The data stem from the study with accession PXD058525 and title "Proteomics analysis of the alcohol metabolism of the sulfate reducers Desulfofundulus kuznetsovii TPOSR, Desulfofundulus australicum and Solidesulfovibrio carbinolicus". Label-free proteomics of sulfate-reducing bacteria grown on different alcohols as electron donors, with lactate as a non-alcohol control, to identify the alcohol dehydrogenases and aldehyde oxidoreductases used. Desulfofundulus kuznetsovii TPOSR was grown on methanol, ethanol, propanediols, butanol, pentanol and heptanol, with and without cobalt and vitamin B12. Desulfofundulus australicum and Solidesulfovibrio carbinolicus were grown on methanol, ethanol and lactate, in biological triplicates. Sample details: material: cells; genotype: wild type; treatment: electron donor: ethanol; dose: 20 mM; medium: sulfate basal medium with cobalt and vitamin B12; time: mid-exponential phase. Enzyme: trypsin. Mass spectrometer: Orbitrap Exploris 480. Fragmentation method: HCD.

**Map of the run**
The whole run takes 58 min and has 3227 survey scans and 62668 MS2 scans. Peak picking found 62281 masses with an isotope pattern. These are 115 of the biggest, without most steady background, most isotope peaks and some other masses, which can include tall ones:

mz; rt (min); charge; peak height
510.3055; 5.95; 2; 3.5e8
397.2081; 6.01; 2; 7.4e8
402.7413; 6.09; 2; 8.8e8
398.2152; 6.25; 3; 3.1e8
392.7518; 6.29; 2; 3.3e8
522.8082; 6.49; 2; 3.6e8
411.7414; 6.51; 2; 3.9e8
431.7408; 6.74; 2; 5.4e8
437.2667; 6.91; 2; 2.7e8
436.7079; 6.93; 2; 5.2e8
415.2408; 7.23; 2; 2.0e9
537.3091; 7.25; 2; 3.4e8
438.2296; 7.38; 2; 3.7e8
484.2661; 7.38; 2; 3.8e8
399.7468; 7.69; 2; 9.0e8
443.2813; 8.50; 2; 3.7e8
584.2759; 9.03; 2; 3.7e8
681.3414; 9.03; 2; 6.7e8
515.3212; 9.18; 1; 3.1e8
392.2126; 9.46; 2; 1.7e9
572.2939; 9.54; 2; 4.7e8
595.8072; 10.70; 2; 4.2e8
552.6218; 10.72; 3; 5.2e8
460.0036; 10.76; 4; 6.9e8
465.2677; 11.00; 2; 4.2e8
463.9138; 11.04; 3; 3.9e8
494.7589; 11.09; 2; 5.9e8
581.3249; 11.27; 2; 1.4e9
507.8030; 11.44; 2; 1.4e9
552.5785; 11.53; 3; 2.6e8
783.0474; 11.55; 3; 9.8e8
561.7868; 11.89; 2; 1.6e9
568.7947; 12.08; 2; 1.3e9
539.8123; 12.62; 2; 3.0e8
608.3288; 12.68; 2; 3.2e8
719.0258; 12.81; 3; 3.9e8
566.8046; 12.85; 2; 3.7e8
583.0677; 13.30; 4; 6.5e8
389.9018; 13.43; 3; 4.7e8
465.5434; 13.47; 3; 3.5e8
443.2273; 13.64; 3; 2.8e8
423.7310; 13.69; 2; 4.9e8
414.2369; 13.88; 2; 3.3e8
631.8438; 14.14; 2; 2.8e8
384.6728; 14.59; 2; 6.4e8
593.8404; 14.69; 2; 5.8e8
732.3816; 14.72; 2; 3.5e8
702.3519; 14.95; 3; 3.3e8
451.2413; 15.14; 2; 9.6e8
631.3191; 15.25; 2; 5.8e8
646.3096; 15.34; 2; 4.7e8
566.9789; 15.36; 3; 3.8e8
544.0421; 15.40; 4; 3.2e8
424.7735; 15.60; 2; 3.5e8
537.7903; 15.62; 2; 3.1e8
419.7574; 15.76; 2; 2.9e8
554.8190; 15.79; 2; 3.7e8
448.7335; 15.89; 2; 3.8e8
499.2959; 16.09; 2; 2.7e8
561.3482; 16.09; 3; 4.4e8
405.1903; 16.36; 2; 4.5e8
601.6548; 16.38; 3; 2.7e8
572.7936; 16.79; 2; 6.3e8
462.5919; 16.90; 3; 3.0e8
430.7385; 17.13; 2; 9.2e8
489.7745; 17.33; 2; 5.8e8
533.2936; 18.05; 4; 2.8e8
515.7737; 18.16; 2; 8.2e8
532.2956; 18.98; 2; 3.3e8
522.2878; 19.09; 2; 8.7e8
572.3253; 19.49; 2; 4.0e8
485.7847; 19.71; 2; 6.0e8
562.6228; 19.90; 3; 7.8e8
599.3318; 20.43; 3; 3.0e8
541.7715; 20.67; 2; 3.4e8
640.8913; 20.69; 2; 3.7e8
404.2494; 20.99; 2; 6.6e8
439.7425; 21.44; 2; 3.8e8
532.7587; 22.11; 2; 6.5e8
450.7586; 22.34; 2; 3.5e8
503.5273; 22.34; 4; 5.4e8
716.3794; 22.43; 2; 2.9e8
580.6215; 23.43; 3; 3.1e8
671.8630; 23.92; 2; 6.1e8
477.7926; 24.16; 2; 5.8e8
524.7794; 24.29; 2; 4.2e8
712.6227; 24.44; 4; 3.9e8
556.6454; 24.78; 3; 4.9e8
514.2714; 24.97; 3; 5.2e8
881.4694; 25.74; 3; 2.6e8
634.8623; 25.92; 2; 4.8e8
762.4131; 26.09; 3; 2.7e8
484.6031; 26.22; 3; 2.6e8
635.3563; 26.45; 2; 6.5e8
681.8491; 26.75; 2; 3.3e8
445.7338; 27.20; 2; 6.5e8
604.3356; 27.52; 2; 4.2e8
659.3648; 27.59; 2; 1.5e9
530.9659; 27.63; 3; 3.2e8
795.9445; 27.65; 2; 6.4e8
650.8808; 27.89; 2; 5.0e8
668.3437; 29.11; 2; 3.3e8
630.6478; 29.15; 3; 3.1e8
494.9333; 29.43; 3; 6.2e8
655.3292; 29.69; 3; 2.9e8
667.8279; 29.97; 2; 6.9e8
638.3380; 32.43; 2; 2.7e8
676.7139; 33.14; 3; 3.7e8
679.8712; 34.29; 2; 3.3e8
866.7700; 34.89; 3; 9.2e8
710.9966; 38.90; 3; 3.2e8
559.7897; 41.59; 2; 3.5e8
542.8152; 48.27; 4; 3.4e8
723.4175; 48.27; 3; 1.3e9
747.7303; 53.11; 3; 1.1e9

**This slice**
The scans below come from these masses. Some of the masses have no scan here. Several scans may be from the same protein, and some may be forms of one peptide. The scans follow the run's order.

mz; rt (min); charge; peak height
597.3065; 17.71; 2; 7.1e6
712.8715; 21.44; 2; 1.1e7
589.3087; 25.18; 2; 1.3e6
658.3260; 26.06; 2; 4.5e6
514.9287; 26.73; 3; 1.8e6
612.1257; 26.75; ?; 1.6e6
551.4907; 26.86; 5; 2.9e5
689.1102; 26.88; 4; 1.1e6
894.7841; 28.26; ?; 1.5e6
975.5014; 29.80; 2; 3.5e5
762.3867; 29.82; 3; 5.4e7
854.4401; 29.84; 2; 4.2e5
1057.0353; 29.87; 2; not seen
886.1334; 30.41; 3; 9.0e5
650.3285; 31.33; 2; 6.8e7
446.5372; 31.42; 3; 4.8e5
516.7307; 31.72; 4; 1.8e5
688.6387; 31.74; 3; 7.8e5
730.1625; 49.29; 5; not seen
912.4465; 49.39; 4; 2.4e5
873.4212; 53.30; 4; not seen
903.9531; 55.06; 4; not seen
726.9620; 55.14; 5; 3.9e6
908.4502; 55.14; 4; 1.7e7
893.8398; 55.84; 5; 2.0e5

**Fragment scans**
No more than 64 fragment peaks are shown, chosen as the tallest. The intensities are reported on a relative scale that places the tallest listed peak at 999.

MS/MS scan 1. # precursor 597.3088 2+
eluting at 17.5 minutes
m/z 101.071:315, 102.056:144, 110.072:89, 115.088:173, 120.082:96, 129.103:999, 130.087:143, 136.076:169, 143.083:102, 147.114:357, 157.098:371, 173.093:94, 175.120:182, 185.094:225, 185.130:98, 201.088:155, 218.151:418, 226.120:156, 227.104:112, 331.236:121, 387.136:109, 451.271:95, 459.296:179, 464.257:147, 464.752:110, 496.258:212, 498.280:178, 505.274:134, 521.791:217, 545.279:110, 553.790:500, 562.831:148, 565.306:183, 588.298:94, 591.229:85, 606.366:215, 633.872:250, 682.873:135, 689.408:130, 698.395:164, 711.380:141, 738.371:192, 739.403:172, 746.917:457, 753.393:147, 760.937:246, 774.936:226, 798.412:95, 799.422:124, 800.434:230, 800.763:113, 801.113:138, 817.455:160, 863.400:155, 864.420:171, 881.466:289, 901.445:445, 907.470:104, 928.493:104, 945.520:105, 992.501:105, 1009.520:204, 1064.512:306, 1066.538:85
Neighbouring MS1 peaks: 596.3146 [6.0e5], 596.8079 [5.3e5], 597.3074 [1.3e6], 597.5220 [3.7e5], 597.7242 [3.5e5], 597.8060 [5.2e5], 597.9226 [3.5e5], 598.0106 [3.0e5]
Sequence: SPQQM[Oxidation]FGAIAK, almost certain, 98%
Annotated peaks: imm Q = 101.07, imm F = 120.08, y1-H2O = 129.10, y1-NH3 = 130.09, y1 = 147.11, a2 = 157.10, b2 = 185.09, y2 = 218.15, y3 = 331.24, y5 = 459.30, y10-CH4SO^2 = 521.79, y10-NH3^2 = 545.28, y10^2 = 553.79, prec-CH4SO^2 = 565.31, prec-H2O^2 = 588.30, y6 = 606.37, y8 = 881.47, y9-CH4SO = 945.52, y9-NH3 = 992.50, y9 = 1009.52

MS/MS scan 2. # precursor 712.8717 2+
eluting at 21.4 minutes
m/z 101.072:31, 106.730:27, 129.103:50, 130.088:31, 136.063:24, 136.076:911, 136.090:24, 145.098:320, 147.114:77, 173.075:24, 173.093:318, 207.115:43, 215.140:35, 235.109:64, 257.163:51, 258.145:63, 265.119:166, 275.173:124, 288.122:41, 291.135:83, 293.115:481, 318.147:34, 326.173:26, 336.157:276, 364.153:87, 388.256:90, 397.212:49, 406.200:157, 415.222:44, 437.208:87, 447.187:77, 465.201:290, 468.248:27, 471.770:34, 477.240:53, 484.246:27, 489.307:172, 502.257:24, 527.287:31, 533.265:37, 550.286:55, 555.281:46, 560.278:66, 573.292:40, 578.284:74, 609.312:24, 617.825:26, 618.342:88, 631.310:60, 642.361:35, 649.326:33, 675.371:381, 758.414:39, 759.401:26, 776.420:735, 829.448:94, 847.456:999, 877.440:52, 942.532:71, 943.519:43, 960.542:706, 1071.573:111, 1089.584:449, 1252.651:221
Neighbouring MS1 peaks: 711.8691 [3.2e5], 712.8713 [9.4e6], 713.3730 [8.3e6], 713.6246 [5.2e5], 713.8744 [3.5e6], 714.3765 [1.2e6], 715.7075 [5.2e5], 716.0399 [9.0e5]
Sequence: TAYELATGETLQK, almost certain, 99%
Annotated peaks: imm Q = 101.07, y1-H2O = 129.10, y1-NH3 = 130.09, imm Y = 136.08, a2 = 145.10, y1 = 147.11, b2 = 173.09, internal AY-CO = 207.12, internal TL = 215.14, internal AY = 235.11, y2-H2O = 257.16, y2-NH3 = 258.15, internal YE-CO = 265.12, y2 = 275.17, internal TGE = 288.12, internal YE = 293.12, b3-H2O = 318.15, b3 = 336.16, internal AYE = 364.15, y3 = 388.26, internal YEL = 406.20, y8-H2O^2 = 415.22, a4 = 437.21, b4-H2O = 447.19, b4 = 465.20, y9-H2O^2 = 471.77, internal AYEL = 477.24, y4 = 489.31, a5 = 550.29, b5-H2O = 560.28, b5 = 578.28, y11-H2O^2 = 617.83, b6-H2O = 631.31, b6 = 649.33, y6 = 675.37, y7-H2O = 758.41, y7 = 776.42, y8-H2O = 829.45, y8 = 847.46, y9-H2O = 942.53, y9-NH3 = 943.52, y9 = 960.54, y10-H2O = 1071.57, y10 = 1089.58, y11 = 1252.65

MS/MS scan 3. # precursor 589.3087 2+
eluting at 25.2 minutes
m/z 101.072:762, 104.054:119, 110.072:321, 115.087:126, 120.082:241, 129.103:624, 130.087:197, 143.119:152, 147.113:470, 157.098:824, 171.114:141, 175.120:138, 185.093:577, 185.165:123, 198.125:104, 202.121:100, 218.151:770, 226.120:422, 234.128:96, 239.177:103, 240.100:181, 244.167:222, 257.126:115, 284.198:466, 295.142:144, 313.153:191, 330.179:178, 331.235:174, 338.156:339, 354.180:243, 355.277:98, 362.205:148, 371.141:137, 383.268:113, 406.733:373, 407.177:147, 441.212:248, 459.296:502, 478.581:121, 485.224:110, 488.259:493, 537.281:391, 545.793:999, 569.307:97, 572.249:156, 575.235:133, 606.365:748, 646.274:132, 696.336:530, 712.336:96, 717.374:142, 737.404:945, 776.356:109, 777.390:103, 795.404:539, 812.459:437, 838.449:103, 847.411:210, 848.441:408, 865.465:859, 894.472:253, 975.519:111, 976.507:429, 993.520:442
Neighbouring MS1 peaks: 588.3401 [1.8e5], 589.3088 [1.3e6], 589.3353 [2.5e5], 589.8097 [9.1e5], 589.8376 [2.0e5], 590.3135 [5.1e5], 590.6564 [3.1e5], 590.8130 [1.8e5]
Compared with scan 1, the neutral mass is about 16.00 Da lighter. Shared peaks include scan 1's b2, y1, y2, y3, y5 and y6. Shifted by that mass, divided by the ion's charge: that scan's y8 to 865.47, y9 to 993.52, y10^2 to 545.79.
Sequence: SPQQMFGAIAK, almost certain, 98%
Annotated peaks: imm Q = 101.07, imm M = 104.05, imm F = 120.08, y1-H2O = 129.10, y1-NH3 = 130.09, y1 = 147.11, a2 = 157.10, b2 = 185.09, internal PQ-CO = 198.13, y2 = 218.15, internal PQ = 226.12, internal QQ = 257.13, b3-H2O = 295.14, b3 = 313.15, y3 = 331.24, internal PQQ = 354.18, internal QMF = 407.18, b4 = 441.21, y5 = 459.30, internal PQQM = 485.22, y10-NH3^2 = 537.28, y10^2 = 545.79, b5 = 572.25, y6 = 606.37, y7 = 737.40, y8-NH3 = 848.44, y8 = 865.47, y9 = 993.52

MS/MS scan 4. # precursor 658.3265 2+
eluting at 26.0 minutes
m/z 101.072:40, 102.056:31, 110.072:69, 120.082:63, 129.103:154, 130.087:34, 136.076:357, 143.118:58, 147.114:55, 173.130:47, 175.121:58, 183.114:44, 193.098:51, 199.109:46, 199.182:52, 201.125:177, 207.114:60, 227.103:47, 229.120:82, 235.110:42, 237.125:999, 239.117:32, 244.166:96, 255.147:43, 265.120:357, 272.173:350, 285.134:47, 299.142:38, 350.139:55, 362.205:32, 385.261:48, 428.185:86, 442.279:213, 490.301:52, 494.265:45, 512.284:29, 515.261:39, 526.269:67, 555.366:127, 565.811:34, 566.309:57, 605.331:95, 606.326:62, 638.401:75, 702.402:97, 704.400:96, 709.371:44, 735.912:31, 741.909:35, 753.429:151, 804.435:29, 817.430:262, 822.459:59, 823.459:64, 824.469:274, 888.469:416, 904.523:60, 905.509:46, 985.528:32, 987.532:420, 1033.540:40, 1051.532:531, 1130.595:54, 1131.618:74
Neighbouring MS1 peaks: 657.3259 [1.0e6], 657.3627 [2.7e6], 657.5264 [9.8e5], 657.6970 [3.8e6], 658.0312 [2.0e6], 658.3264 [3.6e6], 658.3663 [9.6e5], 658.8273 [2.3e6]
Sequence: TYYADM[Oxidation]LGIPR, almost certain, 99%
Annotated peaks: imm Y = 136.08, y1 = 175.12, internal YA-CO = 207.11, internal YA = 235.11, a2 = 237.13, y2-NH3 = 255.15, b2 = 265.12, y2 = 272.17, internal YAD = 350.14, y3 = 385.26, b3 = 428.19, y4 = 442.28, y9^2 = 526.27, y5 = 555.37, y6-CH4SO = 638.40, y6 = 702.40, y7-CH4SO = 753.43, y7 = 817.43, y8-CH4SO = 824.47, y8 = 888.47, y9-CH4SO = 987.53, y9 = 1051.53
Likely also present: EVIFHTLPESLVDKNTK [z=3] - y1 = 147.11, b2 = 229.12, y3 = 362.21, y4 = 490.30, y5 = 605.33, y6 = 704.40

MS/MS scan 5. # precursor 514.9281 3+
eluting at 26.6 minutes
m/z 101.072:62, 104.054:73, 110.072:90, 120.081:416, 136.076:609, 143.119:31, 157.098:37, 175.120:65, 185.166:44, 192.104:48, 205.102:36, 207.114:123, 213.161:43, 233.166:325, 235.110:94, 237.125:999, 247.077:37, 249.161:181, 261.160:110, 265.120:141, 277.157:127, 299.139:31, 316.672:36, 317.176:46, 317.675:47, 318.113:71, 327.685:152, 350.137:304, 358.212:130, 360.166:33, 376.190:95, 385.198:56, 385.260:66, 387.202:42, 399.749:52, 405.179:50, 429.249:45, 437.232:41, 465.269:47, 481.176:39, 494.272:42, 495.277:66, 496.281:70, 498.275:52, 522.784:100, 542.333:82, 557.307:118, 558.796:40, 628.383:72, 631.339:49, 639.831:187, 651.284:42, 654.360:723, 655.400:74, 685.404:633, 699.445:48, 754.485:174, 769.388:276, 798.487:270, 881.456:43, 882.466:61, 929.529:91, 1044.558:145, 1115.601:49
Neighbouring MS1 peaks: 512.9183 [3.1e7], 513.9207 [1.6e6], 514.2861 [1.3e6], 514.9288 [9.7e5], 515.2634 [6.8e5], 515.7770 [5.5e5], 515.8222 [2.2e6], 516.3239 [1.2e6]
Relative to scan 4, the neutral mass is about 227.12 Da heavier. Recurring here: that scan's b2. Moved by the same mass, divided by the ion's charge: that scan's y6 to 929.53 (y8 here), y7 to 1044.56 (y9 here), y8 to 1115.60 (y10 here), y9^2 to 639.83 (y11^2 here).
Sequence: TYYADMLGIPRDK, almost certain, 99%
Annotated peaks: imm M = 104.05, imm Y = 136.08, internal YA-CO = 207.11, internal YA = 235.11, a2 = 237.13, internal DM = 247.08, b2 = 265.12, internal ADM = 318.11, internal YAD = 350.14, y7^2 = 399.75, y8^2 = 465.27, internal YADM = 481.18, y4-NH3 = 498.28, y9^2 = 522.78, y5 = 628.38, y11^2 = 639.83, y6 = 685.40, y7 = 798.49, y8 = 929.53, y9 = 1044.56, y10 = 1115.60
Likely also present: YLVILAPNK [z=2] - b2 = 277.16, y3 = 358.21, y4 = 429.25, y5 = 542.33, y7 = 754.49

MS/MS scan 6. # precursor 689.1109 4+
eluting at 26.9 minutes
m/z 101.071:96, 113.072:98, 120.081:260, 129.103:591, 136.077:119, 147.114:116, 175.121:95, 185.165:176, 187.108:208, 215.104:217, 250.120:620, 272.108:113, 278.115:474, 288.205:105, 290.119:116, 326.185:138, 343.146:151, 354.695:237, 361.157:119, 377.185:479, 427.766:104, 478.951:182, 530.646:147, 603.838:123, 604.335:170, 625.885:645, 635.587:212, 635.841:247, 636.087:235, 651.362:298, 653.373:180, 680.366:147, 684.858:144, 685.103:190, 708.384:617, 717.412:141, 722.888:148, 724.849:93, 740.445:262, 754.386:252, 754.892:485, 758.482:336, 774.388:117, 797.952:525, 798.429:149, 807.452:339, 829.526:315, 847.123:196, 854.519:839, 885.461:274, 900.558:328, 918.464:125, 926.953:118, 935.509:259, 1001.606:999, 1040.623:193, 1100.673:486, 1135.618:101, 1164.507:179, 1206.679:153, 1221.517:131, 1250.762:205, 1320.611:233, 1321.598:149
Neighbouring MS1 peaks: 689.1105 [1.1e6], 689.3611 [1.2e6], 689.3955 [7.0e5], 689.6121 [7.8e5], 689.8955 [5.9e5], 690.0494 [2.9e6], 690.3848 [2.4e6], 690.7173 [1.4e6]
Sequence: VDFEDVRGMDGVKVATVQVGPHELR, almost certain, 99%
Annotated peaks: imm Q = 101.07, imm F = 120.08, y1 = 175.12, a2 = 187.11, b2 = 215.10, y2 = 288.21, y5^2 = 326.19, y6^2 = 354.70, y15^3 = 530.65, y11^2 = 603.84, y11^2 M+1 = 604.34, y23^4 = 635.59, y23^4 M+1 = 635.84, y23^4 M+2 = 636.09, y5 = 651.36, y12^2 = 653.37, prec-NH3^4 = 684.86, prec-NH3^4 M+1 = 685.10, y6 = 708.38, y13^2 = 717.41, b13^2 = 724.85, b14^2 = 774.39, y7 = 807.45, y23^3 = 847.12, y24^3 = 885.46, y8 = 935.51, y10 = 1135.62, b10 = 1164.51, y11 = 1206.68, b11 = 1221.52, b12 = 1320.61
Likely also present: NYVTAAGQITVLK [z=2] - y1 = 147.11, b2 = 278.12, b3 = 377.19, y7 = 758.48, y9 = 900.56, y10 = 1001.61, y11 = 1100.67

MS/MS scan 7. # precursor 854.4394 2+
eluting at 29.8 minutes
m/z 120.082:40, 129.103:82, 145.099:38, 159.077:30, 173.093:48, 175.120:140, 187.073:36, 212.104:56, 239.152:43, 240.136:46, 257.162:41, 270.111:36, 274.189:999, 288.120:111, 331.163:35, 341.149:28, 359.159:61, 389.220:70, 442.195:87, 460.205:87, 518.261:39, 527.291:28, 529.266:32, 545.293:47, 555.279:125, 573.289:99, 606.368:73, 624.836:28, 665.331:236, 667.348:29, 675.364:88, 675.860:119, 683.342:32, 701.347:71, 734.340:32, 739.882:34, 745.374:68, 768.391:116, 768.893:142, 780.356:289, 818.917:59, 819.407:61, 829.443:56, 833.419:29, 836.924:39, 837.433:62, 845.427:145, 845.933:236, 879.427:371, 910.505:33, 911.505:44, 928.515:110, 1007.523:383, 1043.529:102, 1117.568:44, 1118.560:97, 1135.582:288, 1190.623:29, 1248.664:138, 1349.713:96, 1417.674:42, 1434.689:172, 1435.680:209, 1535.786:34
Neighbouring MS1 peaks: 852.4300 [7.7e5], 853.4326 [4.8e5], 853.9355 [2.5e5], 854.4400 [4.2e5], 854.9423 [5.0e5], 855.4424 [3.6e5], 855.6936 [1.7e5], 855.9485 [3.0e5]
Sequence: ATGETLQKVDFEDVR, almost certain, 99%
Annotated peaks: imm F = 120.08, a2 = 145.10, internal TG = 159.08, b2 = 173.09, y1 = 175.12, internal GE = 187.07, b3-H2O = 212.10, y2-NH3 = 257.16, internal TGE-H2O = 270.11, y2 = 274.19, internal TGE = 288.12, a4 = 331.16, b4-H2O = 341.15, b4 = 359.16, y3 = 389.22, b5-H2O = 442.20, b5 = 460.21, y4 = 518.26, a6 = 545.29, b6-H2O = 555.28, b6 = 573.29, y10^2 = 624.84, y5 = 665.33, y11^2 = 675.36, y11^2 M+1 = 675.86, b7-H2O = 683.34, b7 = 701.35, y12^2 = 739.88, y13^2 = 768.39, y13^2 M+1 = 768.89, y6 = 780.36, y14^2 = 818.92, b8 = 829.44, prec-H2O^2 = 845.43, prec-NH3^2 = 845.93, y7 = 879.43, b9-H2O = 910.51, b9 = 928.52, y8 = 1007.52, y9-H2O = 1117.57, y9-NH3 = 1118.56, y9 = 1135.58, b11 = 1190.62, y10 = 1248.66, y11 = 1349.71, b13-NH3 = 1417.67, b13 = 1434.69, y13 = 1535.79

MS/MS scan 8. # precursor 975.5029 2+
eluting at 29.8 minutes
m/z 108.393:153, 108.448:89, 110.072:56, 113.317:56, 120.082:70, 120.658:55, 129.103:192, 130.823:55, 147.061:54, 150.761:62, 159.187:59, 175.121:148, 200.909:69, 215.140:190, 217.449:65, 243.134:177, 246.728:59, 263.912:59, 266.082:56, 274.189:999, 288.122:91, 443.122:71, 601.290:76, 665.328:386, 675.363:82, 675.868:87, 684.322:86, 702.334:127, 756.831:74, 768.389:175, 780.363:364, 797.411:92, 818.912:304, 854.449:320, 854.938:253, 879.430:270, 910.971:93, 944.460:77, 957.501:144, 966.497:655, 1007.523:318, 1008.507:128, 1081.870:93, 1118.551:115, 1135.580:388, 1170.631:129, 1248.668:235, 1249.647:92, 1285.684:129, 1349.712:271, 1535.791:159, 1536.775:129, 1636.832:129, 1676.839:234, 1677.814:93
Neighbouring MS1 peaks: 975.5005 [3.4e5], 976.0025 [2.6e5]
Relative to scan 7, this peptide measures about 242.13 Da heavier. Shared peaks include scan 7's y8, y9, y10, y11, y11^2, y13, y13^2 and y14^2. Shifted by that mass: that scan's b4 to 601.29 (b6 here), b5 to 702.33 (b7 here), b9 to 1170.63 (b11 here), b13 to 1676.84 (b15 here).
Sequence: ELATGETLQKVDFEDVR, almost certain, 99%
Annotated peaks: imm F = 120.08, y1 = 175.12, a2 = 215.14, b2 = 243.13, y2 = 274.19, internal TGE = 288.12, b6 = 601.29, y5 = 665.33, y11^2 = 675.36, y11^2 M+1 = 675.87, b7-H2O = 684.32, b7 = 702.33, y13^2 = 768.39, y6 = 780.36, b8-H2O = 797.41, y14^2 = 818.91, y15^2 = 854.45, y7 = 879.43, y16^2 = 910.97, prec-H2O^2 = 966.50, y8 = 1007.52, y9-NH3 = 1118.55, y9 = 1135.58, b11 = 1170.63, y10 = 1248.67, b12 = 1285.68, y11 = 1349.71, y13 = 1535.79, y14 = 1636.83, b15 = 1676.84

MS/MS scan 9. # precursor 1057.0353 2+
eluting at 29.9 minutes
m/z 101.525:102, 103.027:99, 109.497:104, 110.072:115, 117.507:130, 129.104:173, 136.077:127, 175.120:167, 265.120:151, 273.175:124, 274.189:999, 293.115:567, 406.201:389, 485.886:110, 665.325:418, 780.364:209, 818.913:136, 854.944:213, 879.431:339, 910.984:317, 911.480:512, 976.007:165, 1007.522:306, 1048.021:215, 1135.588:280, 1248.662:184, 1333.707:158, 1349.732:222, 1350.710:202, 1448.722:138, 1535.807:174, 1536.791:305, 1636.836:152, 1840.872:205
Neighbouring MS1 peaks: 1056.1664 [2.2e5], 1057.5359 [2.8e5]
Compared with scan 8, this peptide measures about 163.06 Da heavier. Shared peaks include that scan's y8, y9, y10, y11, y13, y14, y14^2 and y16^2. Shifted by that mass: scan 8's b2 to 406.20 (b3 here), b11 to 1333.71 (b12 here), b12 to 1448.72 (b13 here).
Sequence: YELATGETLQKVDFEDVR, almost certain, 99%
Annotated peaks: imm Y = 136.08, y1 = 175.12, a2 = 265.12, y2 = 274.19, b2 = 293.12, b3 = 406.20, y5 = 665.33, y6 = 780.36, y14^2 = 818.91, y7 = 879.43, y16^2 = 910.98, y16^2 M+1 = 911.48, y8 = 1007.52, prec-H2O^2 = 1048.02, y9 = 1135.59, y10 = 1248.66, b12 = 1333.71, y11 = 1349.73, b13 = 1448.72, y13 = 1535.81, y14 = 1636.84

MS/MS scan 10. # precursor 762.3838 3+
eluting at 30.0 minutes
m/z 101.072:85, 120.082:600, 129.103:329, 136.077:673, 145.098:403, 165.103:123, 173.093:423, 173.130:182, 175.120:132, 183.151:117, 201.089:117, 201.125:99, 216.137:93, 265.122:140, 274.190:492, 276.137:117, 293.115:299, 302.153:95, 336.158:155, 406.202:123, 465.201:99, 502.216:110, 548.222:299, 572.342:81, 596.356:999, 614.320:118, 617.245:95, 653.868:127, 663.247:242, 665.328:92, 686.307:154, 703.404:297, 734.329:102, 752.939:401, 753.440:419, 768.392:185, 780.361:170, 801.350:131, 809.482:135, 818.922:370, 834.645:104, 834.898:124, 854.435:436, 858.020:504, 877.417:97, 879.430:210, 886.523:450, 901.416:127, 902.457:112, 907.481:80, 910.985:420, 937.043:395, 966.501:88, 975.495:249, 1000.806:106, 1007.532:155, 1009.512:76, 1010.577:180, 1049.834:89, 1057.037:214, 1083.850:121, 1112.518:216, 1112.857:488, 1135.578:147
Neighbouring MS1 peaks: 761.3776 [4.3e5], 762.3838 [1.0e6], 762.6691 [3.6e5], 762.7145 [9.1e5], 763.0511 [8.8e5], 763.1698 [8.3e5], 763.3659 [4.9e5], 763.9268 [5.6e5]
Against scan 9, the neutral mass is about 172.07 Da heavier. Recurring here: scan 9's y2, y5, y6, y7, y8, y9, y14^2 and y16^2.
Sequence: TAYELATGETLQKVDFEDVR, almost certain, 99%
Annotated peaks: imm Q = 101.07, imm F = 120.08, imm Y = 136.08, a2 = 145.10, b2 = 173.09, y1 = 175.12, y2 = 274.19, b3 = 336.16, internal YEL = 406.20, b4 = 465.20, y5 = 665.33, y13^2 = 768.39, y6 = 780.36, y14^2 = 818.92, y15^2 = 854.44, y7 = 879.43, y16-NH3^2 = 902.46, y16^2 = 910.99, y17-H2O^2 = 966.50, y17^2 = 975.50, y8 = 1007.53, y18^2 = 1057.04, y9 = 1135.58

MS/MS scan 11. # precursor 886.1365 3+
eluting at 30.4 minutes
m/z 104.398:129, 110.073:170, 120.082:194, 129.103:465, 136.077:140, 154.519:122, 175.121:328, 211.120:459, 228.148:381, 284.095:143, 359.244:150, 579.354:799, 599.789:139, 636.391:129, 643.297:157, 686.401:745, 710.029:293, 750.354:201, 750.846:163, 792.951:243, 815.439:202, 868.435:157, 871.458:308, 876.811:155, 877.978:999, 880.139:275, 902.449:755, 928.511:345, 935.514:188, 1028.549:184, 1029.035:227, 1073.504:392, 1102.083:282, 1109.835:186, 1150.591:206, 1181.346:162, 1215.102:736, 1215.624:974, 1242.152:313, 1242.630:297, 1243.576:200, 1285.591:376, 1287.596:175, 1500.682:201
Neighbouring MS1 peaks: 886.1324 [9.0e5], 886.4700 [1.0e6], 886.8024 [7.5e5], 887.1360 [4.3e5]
Sequence: ARPEFSVDGNPDVDIVISTRELAR, highly likely, 90%
Annotated peaks: imm F = 120.08, y1 = 175.12, b2-NH3 = 211.12, b2 = 228.15, y3 = 359.24, y10^2 = 579.35, b12^2 = 643.30, y12^2 = 686.40, b14^2 = 750.35, y7-NH3 = 815.44, y16^2 = 877.98, prec-H2O^3 = 880.14, b8 = 902.45, y8-NH3 = 928.51, y17^2 = 935.51, y19^2 = 1028.55, b10 = 1073.50, y20^2 = 1102.08, b12 = 1285.59

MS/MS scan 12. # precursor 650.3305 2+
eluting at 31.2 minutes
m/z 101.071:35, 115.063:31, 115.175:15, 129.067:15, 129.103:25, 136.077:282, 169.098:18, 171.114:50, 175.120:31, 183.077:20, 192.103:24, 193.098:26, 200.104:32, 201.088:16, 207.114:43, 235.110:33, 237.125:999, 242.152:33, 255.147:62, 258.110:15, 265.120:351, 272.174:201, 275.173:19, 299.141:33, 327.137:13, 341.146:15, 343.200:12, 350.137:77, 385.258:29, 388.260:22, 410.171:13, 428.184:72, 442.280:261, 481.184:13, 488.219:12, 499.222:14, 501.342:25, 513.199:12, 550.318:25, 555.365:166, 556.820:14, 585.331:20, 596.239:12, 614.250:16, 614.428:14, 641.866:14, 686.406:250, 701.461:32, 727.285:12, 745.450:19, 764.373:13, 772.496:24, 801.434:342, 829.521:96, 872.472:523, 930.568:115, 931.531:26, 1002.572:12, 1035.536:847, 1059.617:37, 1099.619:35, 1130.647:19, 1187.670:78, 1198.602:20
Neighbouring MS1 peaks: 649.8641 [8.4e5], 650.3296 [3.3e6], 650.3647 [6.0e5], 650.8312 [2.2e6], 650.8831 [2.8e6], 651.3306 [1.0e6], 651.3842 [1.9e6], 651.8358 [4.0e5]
Relative to scan 4, this peptide measures about 15.99 Da lighter. Shared peaks include that scan's b2, b3, y1, y2, y3, y4 and y5. Moved by the same mass: that scan's y6 to 686.41, y7 to 801.43, y8 to 872.47, y9 to 1035.54.
Sequence: TYYADMLGIPR, almost certain, 99%
Annotated peaks: imm Y = 136.08, y1 = 175.12, internal YA-CO = 207.11, internal YA = 235.11, a2 = 237.13, y2-NH3 = 255.15, b2 = 265.12, y2 = 272.17, internal YY-CO = 299.14, internal YY = 327.14, internal YAD = 350.14, y3 = 385.26, b3-H2O = 410.17, b3 = 428.18, y4 = 442.28, b4 = 499.22, internal YYAD = 513.20, y5 = 555.37, b5-H2O = 596.24, b5 = 614.25, y6 = 686.41, b6-H2O = 727.29, y7 = 801.43, y8 = 872.47, y9 = 1035.54, y10 = 1198.60
Likely also present: IGAETGASILLGAK [z=2] - b2 = 171.11, b3 = 242.15, y3 = 275.17, y4 = 388.26, y5 = 501.34, y6 = 614.43, y7 = 701.46, y8 = 772.50, y9 = 829.52, y10 = 930.57, y11 = 1059.62, y12 = 1130.65, y13 = 1187.67

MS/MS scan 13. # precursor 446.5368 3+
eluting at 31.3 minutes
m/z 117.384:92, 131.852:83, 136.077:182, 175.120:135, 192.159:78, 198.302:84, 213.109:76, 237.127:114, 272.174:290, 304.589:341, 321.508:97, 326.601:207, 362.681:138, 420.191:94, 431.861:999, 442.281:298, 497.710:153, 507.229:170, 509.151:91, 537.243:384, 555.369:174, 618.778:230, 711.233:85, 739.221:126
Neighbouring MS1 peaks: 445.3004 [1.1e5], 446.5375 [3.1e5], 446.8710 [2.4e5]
Compared with scan 12, this peptide measures about 37.94 Da heavier. Recurring here: scan 12's y1, y2, y4 and y5.
Sequence: TYYADMLGIPR, carrying a calcium ion in place of two protons (+37.947 Da) at an undetermined site, highly likely, 90%
Annotated peaks: imm Y = 136.08, y1 = 175.12, a2 = 237.13, y2 = 272.17, y7^2 = 420.19, y4 = 442.28, y9^2 = 537.24, y5 = 555.37, y10^2 = 618.78

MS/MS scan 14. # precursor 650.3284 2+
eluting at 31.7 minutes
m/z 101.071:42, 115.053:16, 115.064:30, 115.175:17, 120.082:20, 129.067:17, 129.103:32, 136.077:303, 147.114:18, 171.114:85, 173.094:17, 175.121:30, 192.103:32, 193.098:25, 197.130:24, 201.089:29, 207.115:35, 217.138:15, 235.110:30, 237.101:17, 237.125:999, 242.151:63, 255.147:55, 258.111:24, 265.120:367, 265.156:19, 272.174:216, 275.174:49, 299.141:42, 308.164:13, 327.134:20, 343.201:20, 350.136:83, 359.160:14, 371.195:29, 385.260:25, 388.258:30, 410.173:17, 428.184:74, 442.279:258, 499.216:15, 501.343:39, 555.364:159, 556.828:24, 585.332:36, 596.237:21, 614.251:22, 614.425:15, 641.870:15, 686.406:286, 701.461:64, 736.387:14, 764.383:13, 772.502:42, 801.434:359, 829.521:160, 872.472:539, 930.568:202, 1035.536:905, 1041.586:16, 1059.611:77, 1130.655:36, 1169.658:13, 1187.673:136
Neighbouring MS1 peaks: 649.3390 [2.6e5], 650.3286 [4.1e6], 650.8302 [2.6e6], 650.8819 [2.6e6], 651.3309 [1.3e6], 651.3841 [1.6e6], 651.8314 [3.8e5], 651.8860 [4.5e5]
The same precursor as scan 12. The peaks in common include that scan's y2, y3, y4, y5, y6, y7, y8 and y9.
Sequence: TYYADMLGIPR, almost certain, 99%
Annotated peaks: imm Y = 136.08, y1 = 175.12, internal YA-CO = 207.12, internal YA = 235.11, a2 = 237.13, y2-NH3 = 255.15, b2 = 265.12, y2 = 272.17, internal YY-CO = 299.14, internal YY = 327.13, internal YAD = 350.14, y3 = 385.26, b3-H2O = 410.17, b3 = 428.18, y4 = 442.28, y5 = 555.36, b5-H2O = 596.24, b5 = 614.25, y6 = 686.41, y7 = 801.43, y8 = 872.47, y9 = 1035.54
Likely also present: IGAETGASILLGAK [z=2] - y1 = 147.11, b2 = 171.11, b3 = 242.15, y3 = 275.17, b4 = 371.20, y4 = 388.26, y5 = 501.34, y6 = 614.43, y7 = 701.46, y8 = 772.50, y9 = 829.52, y10 = 930.57, y11 = 1059.61, y12 = 1130.66, y13 = 1187.67

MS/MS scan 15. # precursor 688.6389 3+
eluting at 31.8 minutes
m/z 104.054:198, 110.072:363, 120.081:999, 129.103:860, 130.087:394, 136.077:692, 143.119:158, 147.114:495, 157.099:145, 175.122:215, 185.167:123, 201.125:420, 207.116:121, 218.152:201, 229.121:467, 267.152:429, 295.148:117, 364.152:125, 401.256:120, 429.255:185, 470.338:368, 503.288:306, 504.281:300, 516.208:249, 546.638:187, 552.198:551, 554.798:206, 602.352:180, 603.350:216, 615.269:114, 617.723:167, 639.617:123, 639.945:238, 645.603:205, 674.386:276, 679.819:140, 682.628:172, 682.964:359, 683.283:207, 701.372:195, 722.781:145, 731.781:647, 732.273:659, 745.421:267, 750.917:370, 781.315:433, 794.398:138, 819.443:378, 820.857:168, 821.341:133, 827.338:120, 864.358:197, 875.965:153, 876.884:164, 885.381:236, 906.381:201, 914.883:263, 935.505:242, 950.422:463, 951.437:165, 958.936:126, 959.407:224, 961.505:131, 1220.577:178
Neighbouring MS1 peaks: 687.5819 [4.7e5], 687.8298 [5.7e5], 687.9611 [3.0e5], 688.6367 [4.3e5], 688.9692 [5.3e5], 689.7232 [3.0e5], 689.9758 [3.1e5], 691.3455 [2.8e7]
Sequence: FFEHNFQDMLDVPSTAK and a calcium ion in place of two protons (+37.947 Da), position not fixed by the fragments, highly likely, 90%
Annotated peaks: imm M = 104.05, imm H = 110.07, imm F = 120.08, y1-H2O = 129.10, y1-NH3 = 130.09, y1 = 147.11, y2-NH3 = 201.13, y2 = 218.15, internal LD = 229.12, a2 = 267.15, b2 = 295.15, y5 = 503.29, b8^2 = 552.20, y6 = 602.35, b9^2 = 617.72, y16^3 = 639.62, prec-H2O^3 = 682.63, prec-NH3^3 = 682.96, b11-H2O^2 = 722.78, b11^2 = 731.78, b12^2 = 781.32, y14^2 = 820.86, b13-NH3^2 = 821.34, b14-H2O^2 = 864.36, y15-NH3^2 = 876.88, y15^2 = 885.38, b15-H2O^2 = 914.88, b7 = 950.42, y16^2 = 958.94, b16^2 = 959.41, y9 = 961.51

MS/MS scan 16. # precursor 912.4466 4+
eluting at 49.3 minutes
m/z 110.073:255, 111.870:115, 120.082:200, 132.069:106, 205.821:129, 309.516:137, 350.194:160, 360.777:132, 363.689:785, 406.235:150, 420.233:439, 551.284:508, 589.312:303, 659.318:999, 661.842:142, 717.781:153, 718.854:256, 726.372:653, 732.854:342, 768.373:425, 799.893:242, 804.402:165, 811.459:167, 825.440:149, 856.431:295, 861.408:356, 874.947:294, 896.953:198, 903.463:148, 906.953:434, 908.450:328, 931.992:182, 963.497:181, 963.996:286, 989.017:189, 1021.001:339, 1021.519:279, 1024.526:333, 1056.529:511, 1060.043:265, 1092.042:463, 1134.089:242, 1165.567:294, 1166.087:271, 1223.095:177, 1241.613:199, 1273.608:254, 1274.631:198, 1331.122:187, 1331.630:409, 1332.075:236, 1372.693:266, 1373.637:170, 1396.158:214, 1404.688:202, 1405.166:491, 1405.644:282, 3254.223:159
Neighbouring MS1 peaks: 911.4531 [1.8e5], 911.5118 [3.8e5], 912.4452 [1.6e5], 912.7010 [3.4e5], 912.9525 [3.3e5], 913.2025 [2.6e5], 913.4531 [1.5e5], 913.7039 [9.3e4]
Sequence: RLGFDHIFDTDFAADLTIM[Oxidation]EEGSEFLDRLTR, almost certain, 99%
Annotated peaks: imm H = 110.07, imm F = 120.08, b6^2 = 363.69, b7^2 = 420.23, b9^2 = 551.28, b5 = 589.31, b11^2 = 659.32, y11^2 = 661.84, b6 = 726.37, b12^2 = 732.85, b13^2 = 768.37, y13^2 = 799.89, y14^2 = 856.43, b15^2 = 861.41, y15-CH4SO^2 = 874.95, y15^2 = 906.95, y16^2 = 963.50, y16^2 M+1 = 964.00, y17^2 = 1021.00, y18-CH4SO^2 = 1024.53, y18^2 = 1056.53, y19-CH4SO^2 = 1060.04, y19^2 = 1092.04, y20^2 = 1165.57, y21^2 = 1223.10, y22-CH4SO^2 = 1241.61, y22^2 = 1273.61, y23^2 = 1331.12, y23^2 M+1 = 1331.63, y24-NH3^2 = 1396.16, y24^2 = 1404.69

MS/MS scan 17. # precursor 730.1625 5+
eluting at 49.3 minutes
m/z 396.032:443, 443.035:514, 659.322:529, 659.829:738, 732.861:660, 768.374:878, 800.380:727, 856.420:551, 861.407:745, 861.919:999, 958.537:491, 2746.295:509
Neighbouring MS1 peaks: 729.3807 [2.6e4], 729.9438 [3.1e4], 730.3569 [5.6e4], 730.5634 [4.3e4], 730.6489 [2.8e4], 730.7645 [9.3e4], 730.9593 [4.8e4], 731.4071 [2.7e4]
The same neutral mass as scan 16, at another charge and at about the same time. The peaks in common include that scan's b11^2, b12^2, b13^2, b15^2 and y14^2.
Sequence: RLGFDHIFDTDFAADLTIM[Oxidation]EEGSEFLDRLTR, about even, 60%
Annotated peaks: b11^2 = 659.32, b11^2 M+1 = 659.83, b12^2 = 732.86, b13^2 = 768.37, y14^2 = 856.42, b15^2 = 861.41

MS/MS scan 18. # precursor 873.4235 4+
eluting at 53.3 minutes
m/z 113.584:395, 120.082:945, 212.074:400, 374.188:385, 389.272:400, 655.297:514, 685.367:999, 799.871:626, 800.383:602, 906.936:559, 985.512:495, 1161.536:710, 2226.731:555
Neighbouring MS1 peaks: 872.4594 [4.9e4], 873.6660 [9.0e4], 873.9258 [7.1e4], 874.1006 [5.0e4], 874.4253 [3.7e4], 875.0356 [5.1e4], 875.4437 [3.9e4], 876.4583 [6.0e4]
Sequence: LGFDHIFDTDFAADLTIM[Oxidation]EEGSEFLDRLTR, about even, 60%
Annotated peaks: imm F = 120.08, y13^2 = 799.87, y15^2 = 906.94, b10 = 1161.54

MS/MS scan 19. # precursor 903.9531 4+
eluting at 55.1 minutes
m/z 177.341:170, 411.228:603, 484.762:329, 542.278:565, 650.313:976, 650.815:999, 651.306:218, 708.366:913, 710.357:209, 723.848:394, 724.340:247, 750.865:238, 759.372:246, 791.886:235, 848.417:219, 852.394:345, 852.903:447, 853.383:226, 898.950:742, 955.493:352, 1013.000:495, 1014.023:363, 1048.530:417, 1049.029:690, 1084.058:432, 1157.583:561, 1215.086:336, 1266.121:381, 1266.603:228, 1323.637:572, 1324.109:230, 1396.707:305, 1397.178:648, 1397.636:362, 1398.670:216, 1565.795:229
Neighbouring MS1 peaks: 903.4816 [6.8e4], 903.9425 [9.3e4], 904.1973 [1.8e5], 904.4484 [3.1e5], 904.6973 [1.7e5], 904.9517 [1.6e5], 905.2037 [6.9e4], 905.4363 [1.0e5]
Sequence: RLGFD[Dehydrated]HIFDTDFAADLTIMEEGSEFLDRLTR, less likely, 35%
Annotated peaks: b7^2 = 411.23, b8^2 = 484.76, b9^2 = 542.28, b11^2 = 650.31, b11^2 M+1 = 650.82, b6 = 708.37, b12^2 = 723.85, b13-NH3^2 = 750.87, b13^2 = 759.37, y13^2 = 791.89, y14^2 = 848.42, b15^2 = 852.39, b15^2 M+1 = 852.90, y15^2 = 898.95, y16^2 = 955.49, y17^2 = 1013.00, y18^2 = 1048.53, y18^2 M+1 = 1049.03, y19^2 = 1084.06, y20^2 = 1157.58, y21^2 = 1215.09

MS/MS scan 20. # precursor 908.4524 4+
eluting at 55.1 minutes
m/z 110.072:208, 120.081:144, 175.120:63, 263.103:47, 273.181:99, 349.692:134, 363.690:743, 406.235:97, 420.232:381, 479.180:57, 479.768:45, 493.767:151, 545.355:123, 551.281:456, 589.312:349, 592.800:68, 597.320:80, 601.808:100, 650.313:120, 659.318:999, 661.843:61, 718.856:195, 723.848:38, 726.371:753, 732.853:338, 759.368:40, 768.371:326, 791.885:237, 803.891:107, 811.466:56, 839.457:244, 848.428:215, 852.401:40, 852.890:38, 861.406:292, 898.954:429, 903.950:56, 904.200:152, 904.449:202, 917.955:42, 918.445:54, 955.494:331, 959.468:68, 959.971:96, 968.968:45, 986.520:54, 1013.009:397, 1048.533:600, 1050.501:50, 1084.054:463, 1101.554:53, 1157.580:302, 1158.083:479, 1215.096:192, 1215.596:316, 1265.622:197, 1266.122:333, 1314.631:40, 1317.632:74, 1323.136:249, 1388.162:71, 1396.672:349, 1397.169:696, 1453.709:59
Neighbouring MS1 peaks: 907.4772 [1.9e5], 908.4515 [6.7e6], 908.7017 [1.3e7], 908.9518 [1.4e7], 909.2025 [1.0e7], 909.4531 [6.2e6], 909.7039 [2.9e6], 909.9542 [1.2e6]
Compared with scan 16, the neutral mass is about 15.98 Da lighter. Shared peaks include that scan's b6^2, b7^2, b9^2, b11^2, b12^2, b13^2, b15^2 and y11^2. Moved by the same mass, divided by the ion's charge: scan 16's y14^2 to 848.43, y15^2 to 898.95, y16^2 to 955.49, y17^2 to 1013.01, y18^2 to 1048.53.
Sequence: RLGFDHIFDTDFAADLTIMEEGSEFLDRLTR, almost certain, 99%
Annotated peaks: imm H = 110.07, imm F = 120.08, y1 = 175.12, internal FD = 263.10, y4^2 = 273.18, b6^2 = 363.69, b7^2 = 420.23, internal FDTD = 479.18, b8^2 = 493.77, y4 = 545.36, b9^2 = 551.28, b5 = 589.31, b10-H2O^2 = 592.80, y10^2 = 597.32, b10^2 = 601.81, b11-H2O^2 = 650.31, b11^2 = 659.32, y11^2 = 661.84, b12-H2O^2 = 723.85, b6 = 726.37, b12^2 = 732.85, b13-H2O^2 = 759.37, b13^2 = 768.37, y13^2 = 791.89, b14^2 = 803.89, a7 = 811.47, b7 = 839.46, y14^2 = 848.43, b15-H2O^2 = 852.40, b15-NH3^2 = 852.89, b15^2 = 861.41, y15^2 = 898.95, prec-H2O^4 = 903.95, prec-NH3^4 = 904.20, prec-NH3^4 M+1 = 904.45, b16^2 = 917.96, y16^2 = 955.49, b17-H2O^2 = 959.47, b17-H2O^2 M+1 = 959.97, b8 = 986.52, y17^2 = 1013.01, y18^2 = 1048.53, y19^2 = 1084.05, b9 = 1101.55, y20^2 = 1157.58, y20^2 M+1 = 1158.08, y21^2 = 1215.10, y21^2 M+1 = 1215.60, y22^2 = 1265.62, y22^2 M+1 = 1266.12, b11 = 1317.63, y23^2 = 1323.14, y24-NH3^2 = 1388.16, y24^2 = 1396.67, y24^2 M+1 = 1397.17

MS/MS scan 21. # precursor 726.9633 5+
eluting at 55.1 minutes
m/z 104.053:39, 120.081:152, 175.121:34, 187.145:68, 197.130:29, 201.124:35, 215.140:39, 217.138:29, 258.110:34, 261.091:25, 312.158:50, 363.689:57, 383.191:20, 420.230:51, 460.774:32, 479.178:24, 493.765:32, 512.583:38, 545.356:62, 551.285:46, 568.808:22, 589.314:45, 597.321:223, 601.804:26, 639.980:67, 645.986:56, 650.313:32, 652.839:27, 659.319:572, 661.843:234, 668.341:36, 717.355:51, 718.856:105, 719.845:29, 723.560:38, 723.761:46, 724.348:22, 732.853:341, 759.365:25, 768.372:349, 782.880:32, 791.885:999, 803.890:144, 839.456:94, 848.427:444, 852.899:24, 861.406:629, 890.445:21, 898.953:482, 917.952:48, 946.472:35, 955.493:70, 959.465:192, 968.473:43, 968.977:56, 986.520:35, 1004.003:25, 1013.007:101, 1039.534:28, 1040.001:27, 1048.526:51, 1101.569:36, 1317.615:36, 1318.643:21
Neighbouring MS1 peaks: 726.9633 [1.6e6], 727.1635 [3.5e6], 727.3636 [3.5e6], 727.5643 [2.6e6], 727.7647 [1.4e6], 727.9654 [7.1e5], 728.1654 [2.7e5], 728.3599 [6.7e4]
The same neutral mass as scan 20, at another charge and at about the same time. Recurring here: that scan's y10^2, y11^2, y13^2, y14^2, y15^2, y16^2, y17^2 and y18^2.
Sequence: RLGFDHIFDTDFAADLTIMEEGSEFLDRLTR, almost certain, 99%
Annotated peaks: imm M = 104.05, imm F = 120.08, y1 = 175.12, internal LT-CO = 187.15, internal LT-H2O = 197.13, internal LT = 215.14, internal AAD = 258.11, internal ME = 261.09, b6^2 = 363.69, b7^2 = 420.23, y7^2 = 460.77, internal FDTD = 479.18, b8^2 = 493.77, b13^3 = 512.58, y4 = 545.36, b9^2 = 551.29, y9^2 = 568.81, b5 = 589.31, y10^2 = 597.32, b10^2 = 601.80, b17^3 = 645.99, b11-H2O^2 = 650.31, y11-H2O^2 = 652.84, b11^2 = 659.32, y11^2 = 661.84, y12-H2O^2 = 717.36, prec-NH3^5 = 723.56, prec-NH3^5 M+1 = 723.76, b12-NH3^2 = 724.35, b12^2 = 732.85, b13-H2O^2 = 759.37, b13^2 = 768.37, y13-H2O^2 = 782.88, y13^2 = 791.89, b14^2 = 803.89, b7 = 839.46, y14^2 = 848.43, b15-NH3^2 = 852.90, b15^2 = 861.41, y15-NH3^2 = 890.45, y15^2 = 898.95, b16^2 = 917.95, y16^2 = 955.49, b17-H2O^2 = 959.47, b17^2 = 968.47, b17^2 M+1 = 968.98, b8 = 986.52, y17-H2O^2 = 1004.00, y17^2 = 1013.01, y18-H2O^2 = 1039.53, y18-NH3^2 = 1040.00, y18^2 = 1048.53, b9 = 1101.57, b11 = 1317.62

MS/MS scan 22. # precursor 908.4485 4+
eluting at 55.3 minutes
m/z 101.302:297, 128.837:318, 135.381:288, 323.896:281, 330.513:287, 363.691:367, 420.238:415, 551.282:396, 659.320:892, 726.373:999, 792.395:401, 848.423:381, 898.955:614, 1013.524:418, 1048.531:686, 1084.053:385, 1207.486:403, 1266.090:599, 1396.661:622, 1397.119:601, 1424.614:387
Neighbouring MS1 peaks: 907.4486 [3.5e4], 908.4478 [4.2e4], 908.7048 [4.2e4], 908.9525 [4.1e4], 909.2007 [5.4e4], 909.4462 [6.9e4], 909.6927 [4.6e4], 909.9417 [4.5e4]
The same neutral mass as scan 21, in a different charge state and at about the same time. The peaks in common include scan 21's b6^2, b7^2, b9^2, b11^2, y14^2, y15^2 and y18^2.
Sequence: RLGFDHIFDTDFAADLTIMEEGSEFLDRLTR, highly likely, 90%
Annotated peaks: b6^2 = 363.69, b7^2 = 420.24, b9^2 = 551.28, b11^2 = 659.32, b6 = 726.37, y14^2 = 848.42, y15^2 = 898.96, y18^2 = 1048.53, y19^2 = 1084.05, y24^2 = 1396.66

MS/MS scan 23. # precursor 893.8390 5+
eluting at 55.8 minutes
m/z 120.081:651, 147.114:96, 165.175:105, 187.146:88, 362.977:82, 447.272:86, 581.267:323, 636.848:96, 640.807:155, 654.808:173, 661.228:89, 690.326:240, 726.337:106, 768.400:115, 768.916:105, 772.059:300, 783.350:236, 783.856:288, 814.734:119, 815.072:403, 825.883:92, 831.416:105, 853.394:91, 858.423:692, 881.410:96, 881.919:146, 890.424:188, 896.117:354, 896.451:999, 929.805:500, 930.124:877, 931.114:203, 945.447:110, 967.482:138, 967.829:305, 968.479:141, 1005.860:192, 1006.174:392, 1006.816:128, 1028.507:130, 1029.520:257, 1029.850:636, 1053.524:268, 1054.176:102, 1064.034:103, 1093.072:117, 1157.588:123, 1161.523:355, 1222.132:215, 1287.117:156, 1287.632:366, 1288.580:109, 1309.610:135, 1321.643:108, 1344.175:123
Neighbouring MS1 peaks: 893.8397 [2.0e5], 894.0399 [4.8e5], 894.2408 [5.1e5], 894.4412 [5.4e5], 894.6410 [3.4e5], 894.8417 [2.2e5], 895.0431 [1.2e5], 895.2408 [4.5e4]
Sequence: LGFDHIFDTDFAADLTIMEEGSEFLDRLTRYLNGDQTAK, highly likely, 90%
Annotated peaks: imm F = 120.08, y1 = 147.11, b10^2 = 581.27, b11^2 = 654.81, b12^2 = 690.33, b14^2 = 783.35, b14^2 M+1 = 783.86, y21^3 = 814.73, y22^3 = 858.42, b16-H2O^2 = 881.41, b16-H2O^2 M+1 = 881.92, b16^2 = 890.42, y23^3 = 896.12, y23^3 M+1 = 896.45, y24^3 = 929.81, b8 = 945.45, y25^3 = 967.48, b9-H2O = 1028.51, y27^3 = 1029.52, y27^3 M+1 = 1029.85, y18^2 = 1064.03, b10 = 1161.52, y22^2 = 1287.12

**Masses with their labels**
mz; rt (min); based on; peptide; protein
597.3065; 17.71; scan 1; SPQQM[Oxidation]FGAIAK; NADH:ubiquinone oxidoreductase (A0A4V0YQC9)
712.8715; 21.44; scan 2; TAYELATGETLQK; NADH:ubiquinone oxidoreductase (A0A4V0YQC9)
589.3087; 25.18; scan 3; SPQQMFGAIAK; NADH:ubiquinone oxidoreductase (A0A4V0YQC9)
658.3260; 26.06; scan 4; TYYADM[Oxidation]LGIPR; NADH:ubiquinone oxidoreductase (A0A4V0YQC9)
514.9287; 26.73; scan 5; TYYADMLGIPRDK; NADH:ubiquinone oxidoreductase (A0A4V0YQC9)
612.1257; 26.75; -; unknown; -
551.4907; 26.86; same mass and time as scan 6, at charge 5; VDFEDVRGMDGVKVATVQVGPHELR; NADH:ubiquinone oxidoreductase (A0A4V0YQC9)
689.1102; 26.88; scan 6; VDFEDVRGMDGVKVATVQVGPHELR; NADH:ubiquinone oxidoreductase (A0A4V0YQC9)
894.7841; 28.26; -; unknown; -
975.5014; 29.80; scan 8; ELATGETLQKVDFEDVR; NADH:ubiquinone oxidoreductase (A0A4V0YQC9)
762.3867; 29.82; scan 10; TAYELATGETLQKVDFEDVR; NADH:ubiquinone oxidoreductase (A0A4V0YQC9)
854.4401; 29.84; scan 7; ATGETLQKVDFEDVR; NADH:ubiquinone oxidoreductase (A0A4V0YQC9)
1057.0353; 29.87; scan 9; YELATGETLQKVDFEDVR; NADH:ubiquinone oxidoreductase (A0A4V0YQC9)
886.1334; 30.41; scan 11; ARPEFSVDGNPDVDIVISTRELAR; NADH:ubiquinone oxidoreductase (A0A4V0YQC9)
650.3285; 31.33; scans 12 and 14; TYYADMLGIPR; NADH:ubiquinone oxidoreductase (A0A4V0YQC9)
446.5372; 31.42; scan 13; TYYADMLGIPR with a calcium ion in place of two protons (+37.947 Da) (unlocalised); NADH:ubiquinone oxidoreductase (A0A4V0YQC9)
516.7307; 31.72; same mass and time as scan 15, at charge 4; FFEHNFQDMLDVPSTAK with a calcium ion in place of two protons (+37.947 Da); the site is not settled; NADH:ubiquinone oxidoreductase (A0A4V0YQC9)
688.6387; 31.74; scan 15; FFEHNFQDMLDVPSTAK with a calcium ion in place of two protons (+37.947 Da); the site is not settled; NADH:ubiquinone oxidoreductase (A0A4V0YQC9)
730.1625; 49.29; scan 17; RLGFDHIFDTDFAADLTIM[Oxidation]EEGSEFLDRLTR (uncertain); NADH:ubiquinone oxidoreductase (A0A4V0YQC9), if the peptide is right
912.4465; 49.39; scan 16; RLGFDHIFDTDFAADLTIM[Oxidation]EEGSEFLDRLTR; NADH:ubiquinone oxidoreductase (A0A4V0YQC9)
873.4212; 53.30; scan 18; LGFDHIFDTDFAADLTIM[Oxidation]EEGSEFLDRLTR (uncertain); NADH:ubiquinone oxidoreductase (A0A4V0YQC9), if the peptide is right
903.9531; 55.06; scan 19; RLGFD[Dehydrated]HIFDTDFAADLTIMEEGSEFLDRLTR (only a guess); NADH:ubiquinone oxidoreductase (A0A4V0YQC9), if the peptide is right
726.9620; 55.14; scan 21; RLGFDHIFDTDFAADLTIMEEGSEFLDRLTR; NADH:ubiquinone oxidoreductase (A0A4V0YQC9)
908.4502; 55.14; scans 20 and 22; RLGFDHIFDTDFAADLTIMEEGSEFLDRLTR; NADH:ubiquinone oxidoreductase (A0A4V0YQC9)
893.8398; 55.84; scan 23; LGFDHIFDTDFAADLTIMEEGSEFLDRLTRYLNGDQTAK; NADH:ubiquinone oxidoreductase (A0A4V0YQC9)

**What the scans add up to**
- Scans 1, 2, 3, 4, 5, 6, 7, 8, 9, 10, 11, 12, 13, 14, 15, 16, 20, 21, 22 and 23: 13 peptides of NADH:ubiquinone oxidoreductase (C3Y92_00840, A0A4V0YQC9, Solidesulfovibrio carbinolicus). These scans cover residues 265-304, 318-358, 375-398 and 442-479 of its 585 residues. Scans 17, 18 and 19 may belong here too.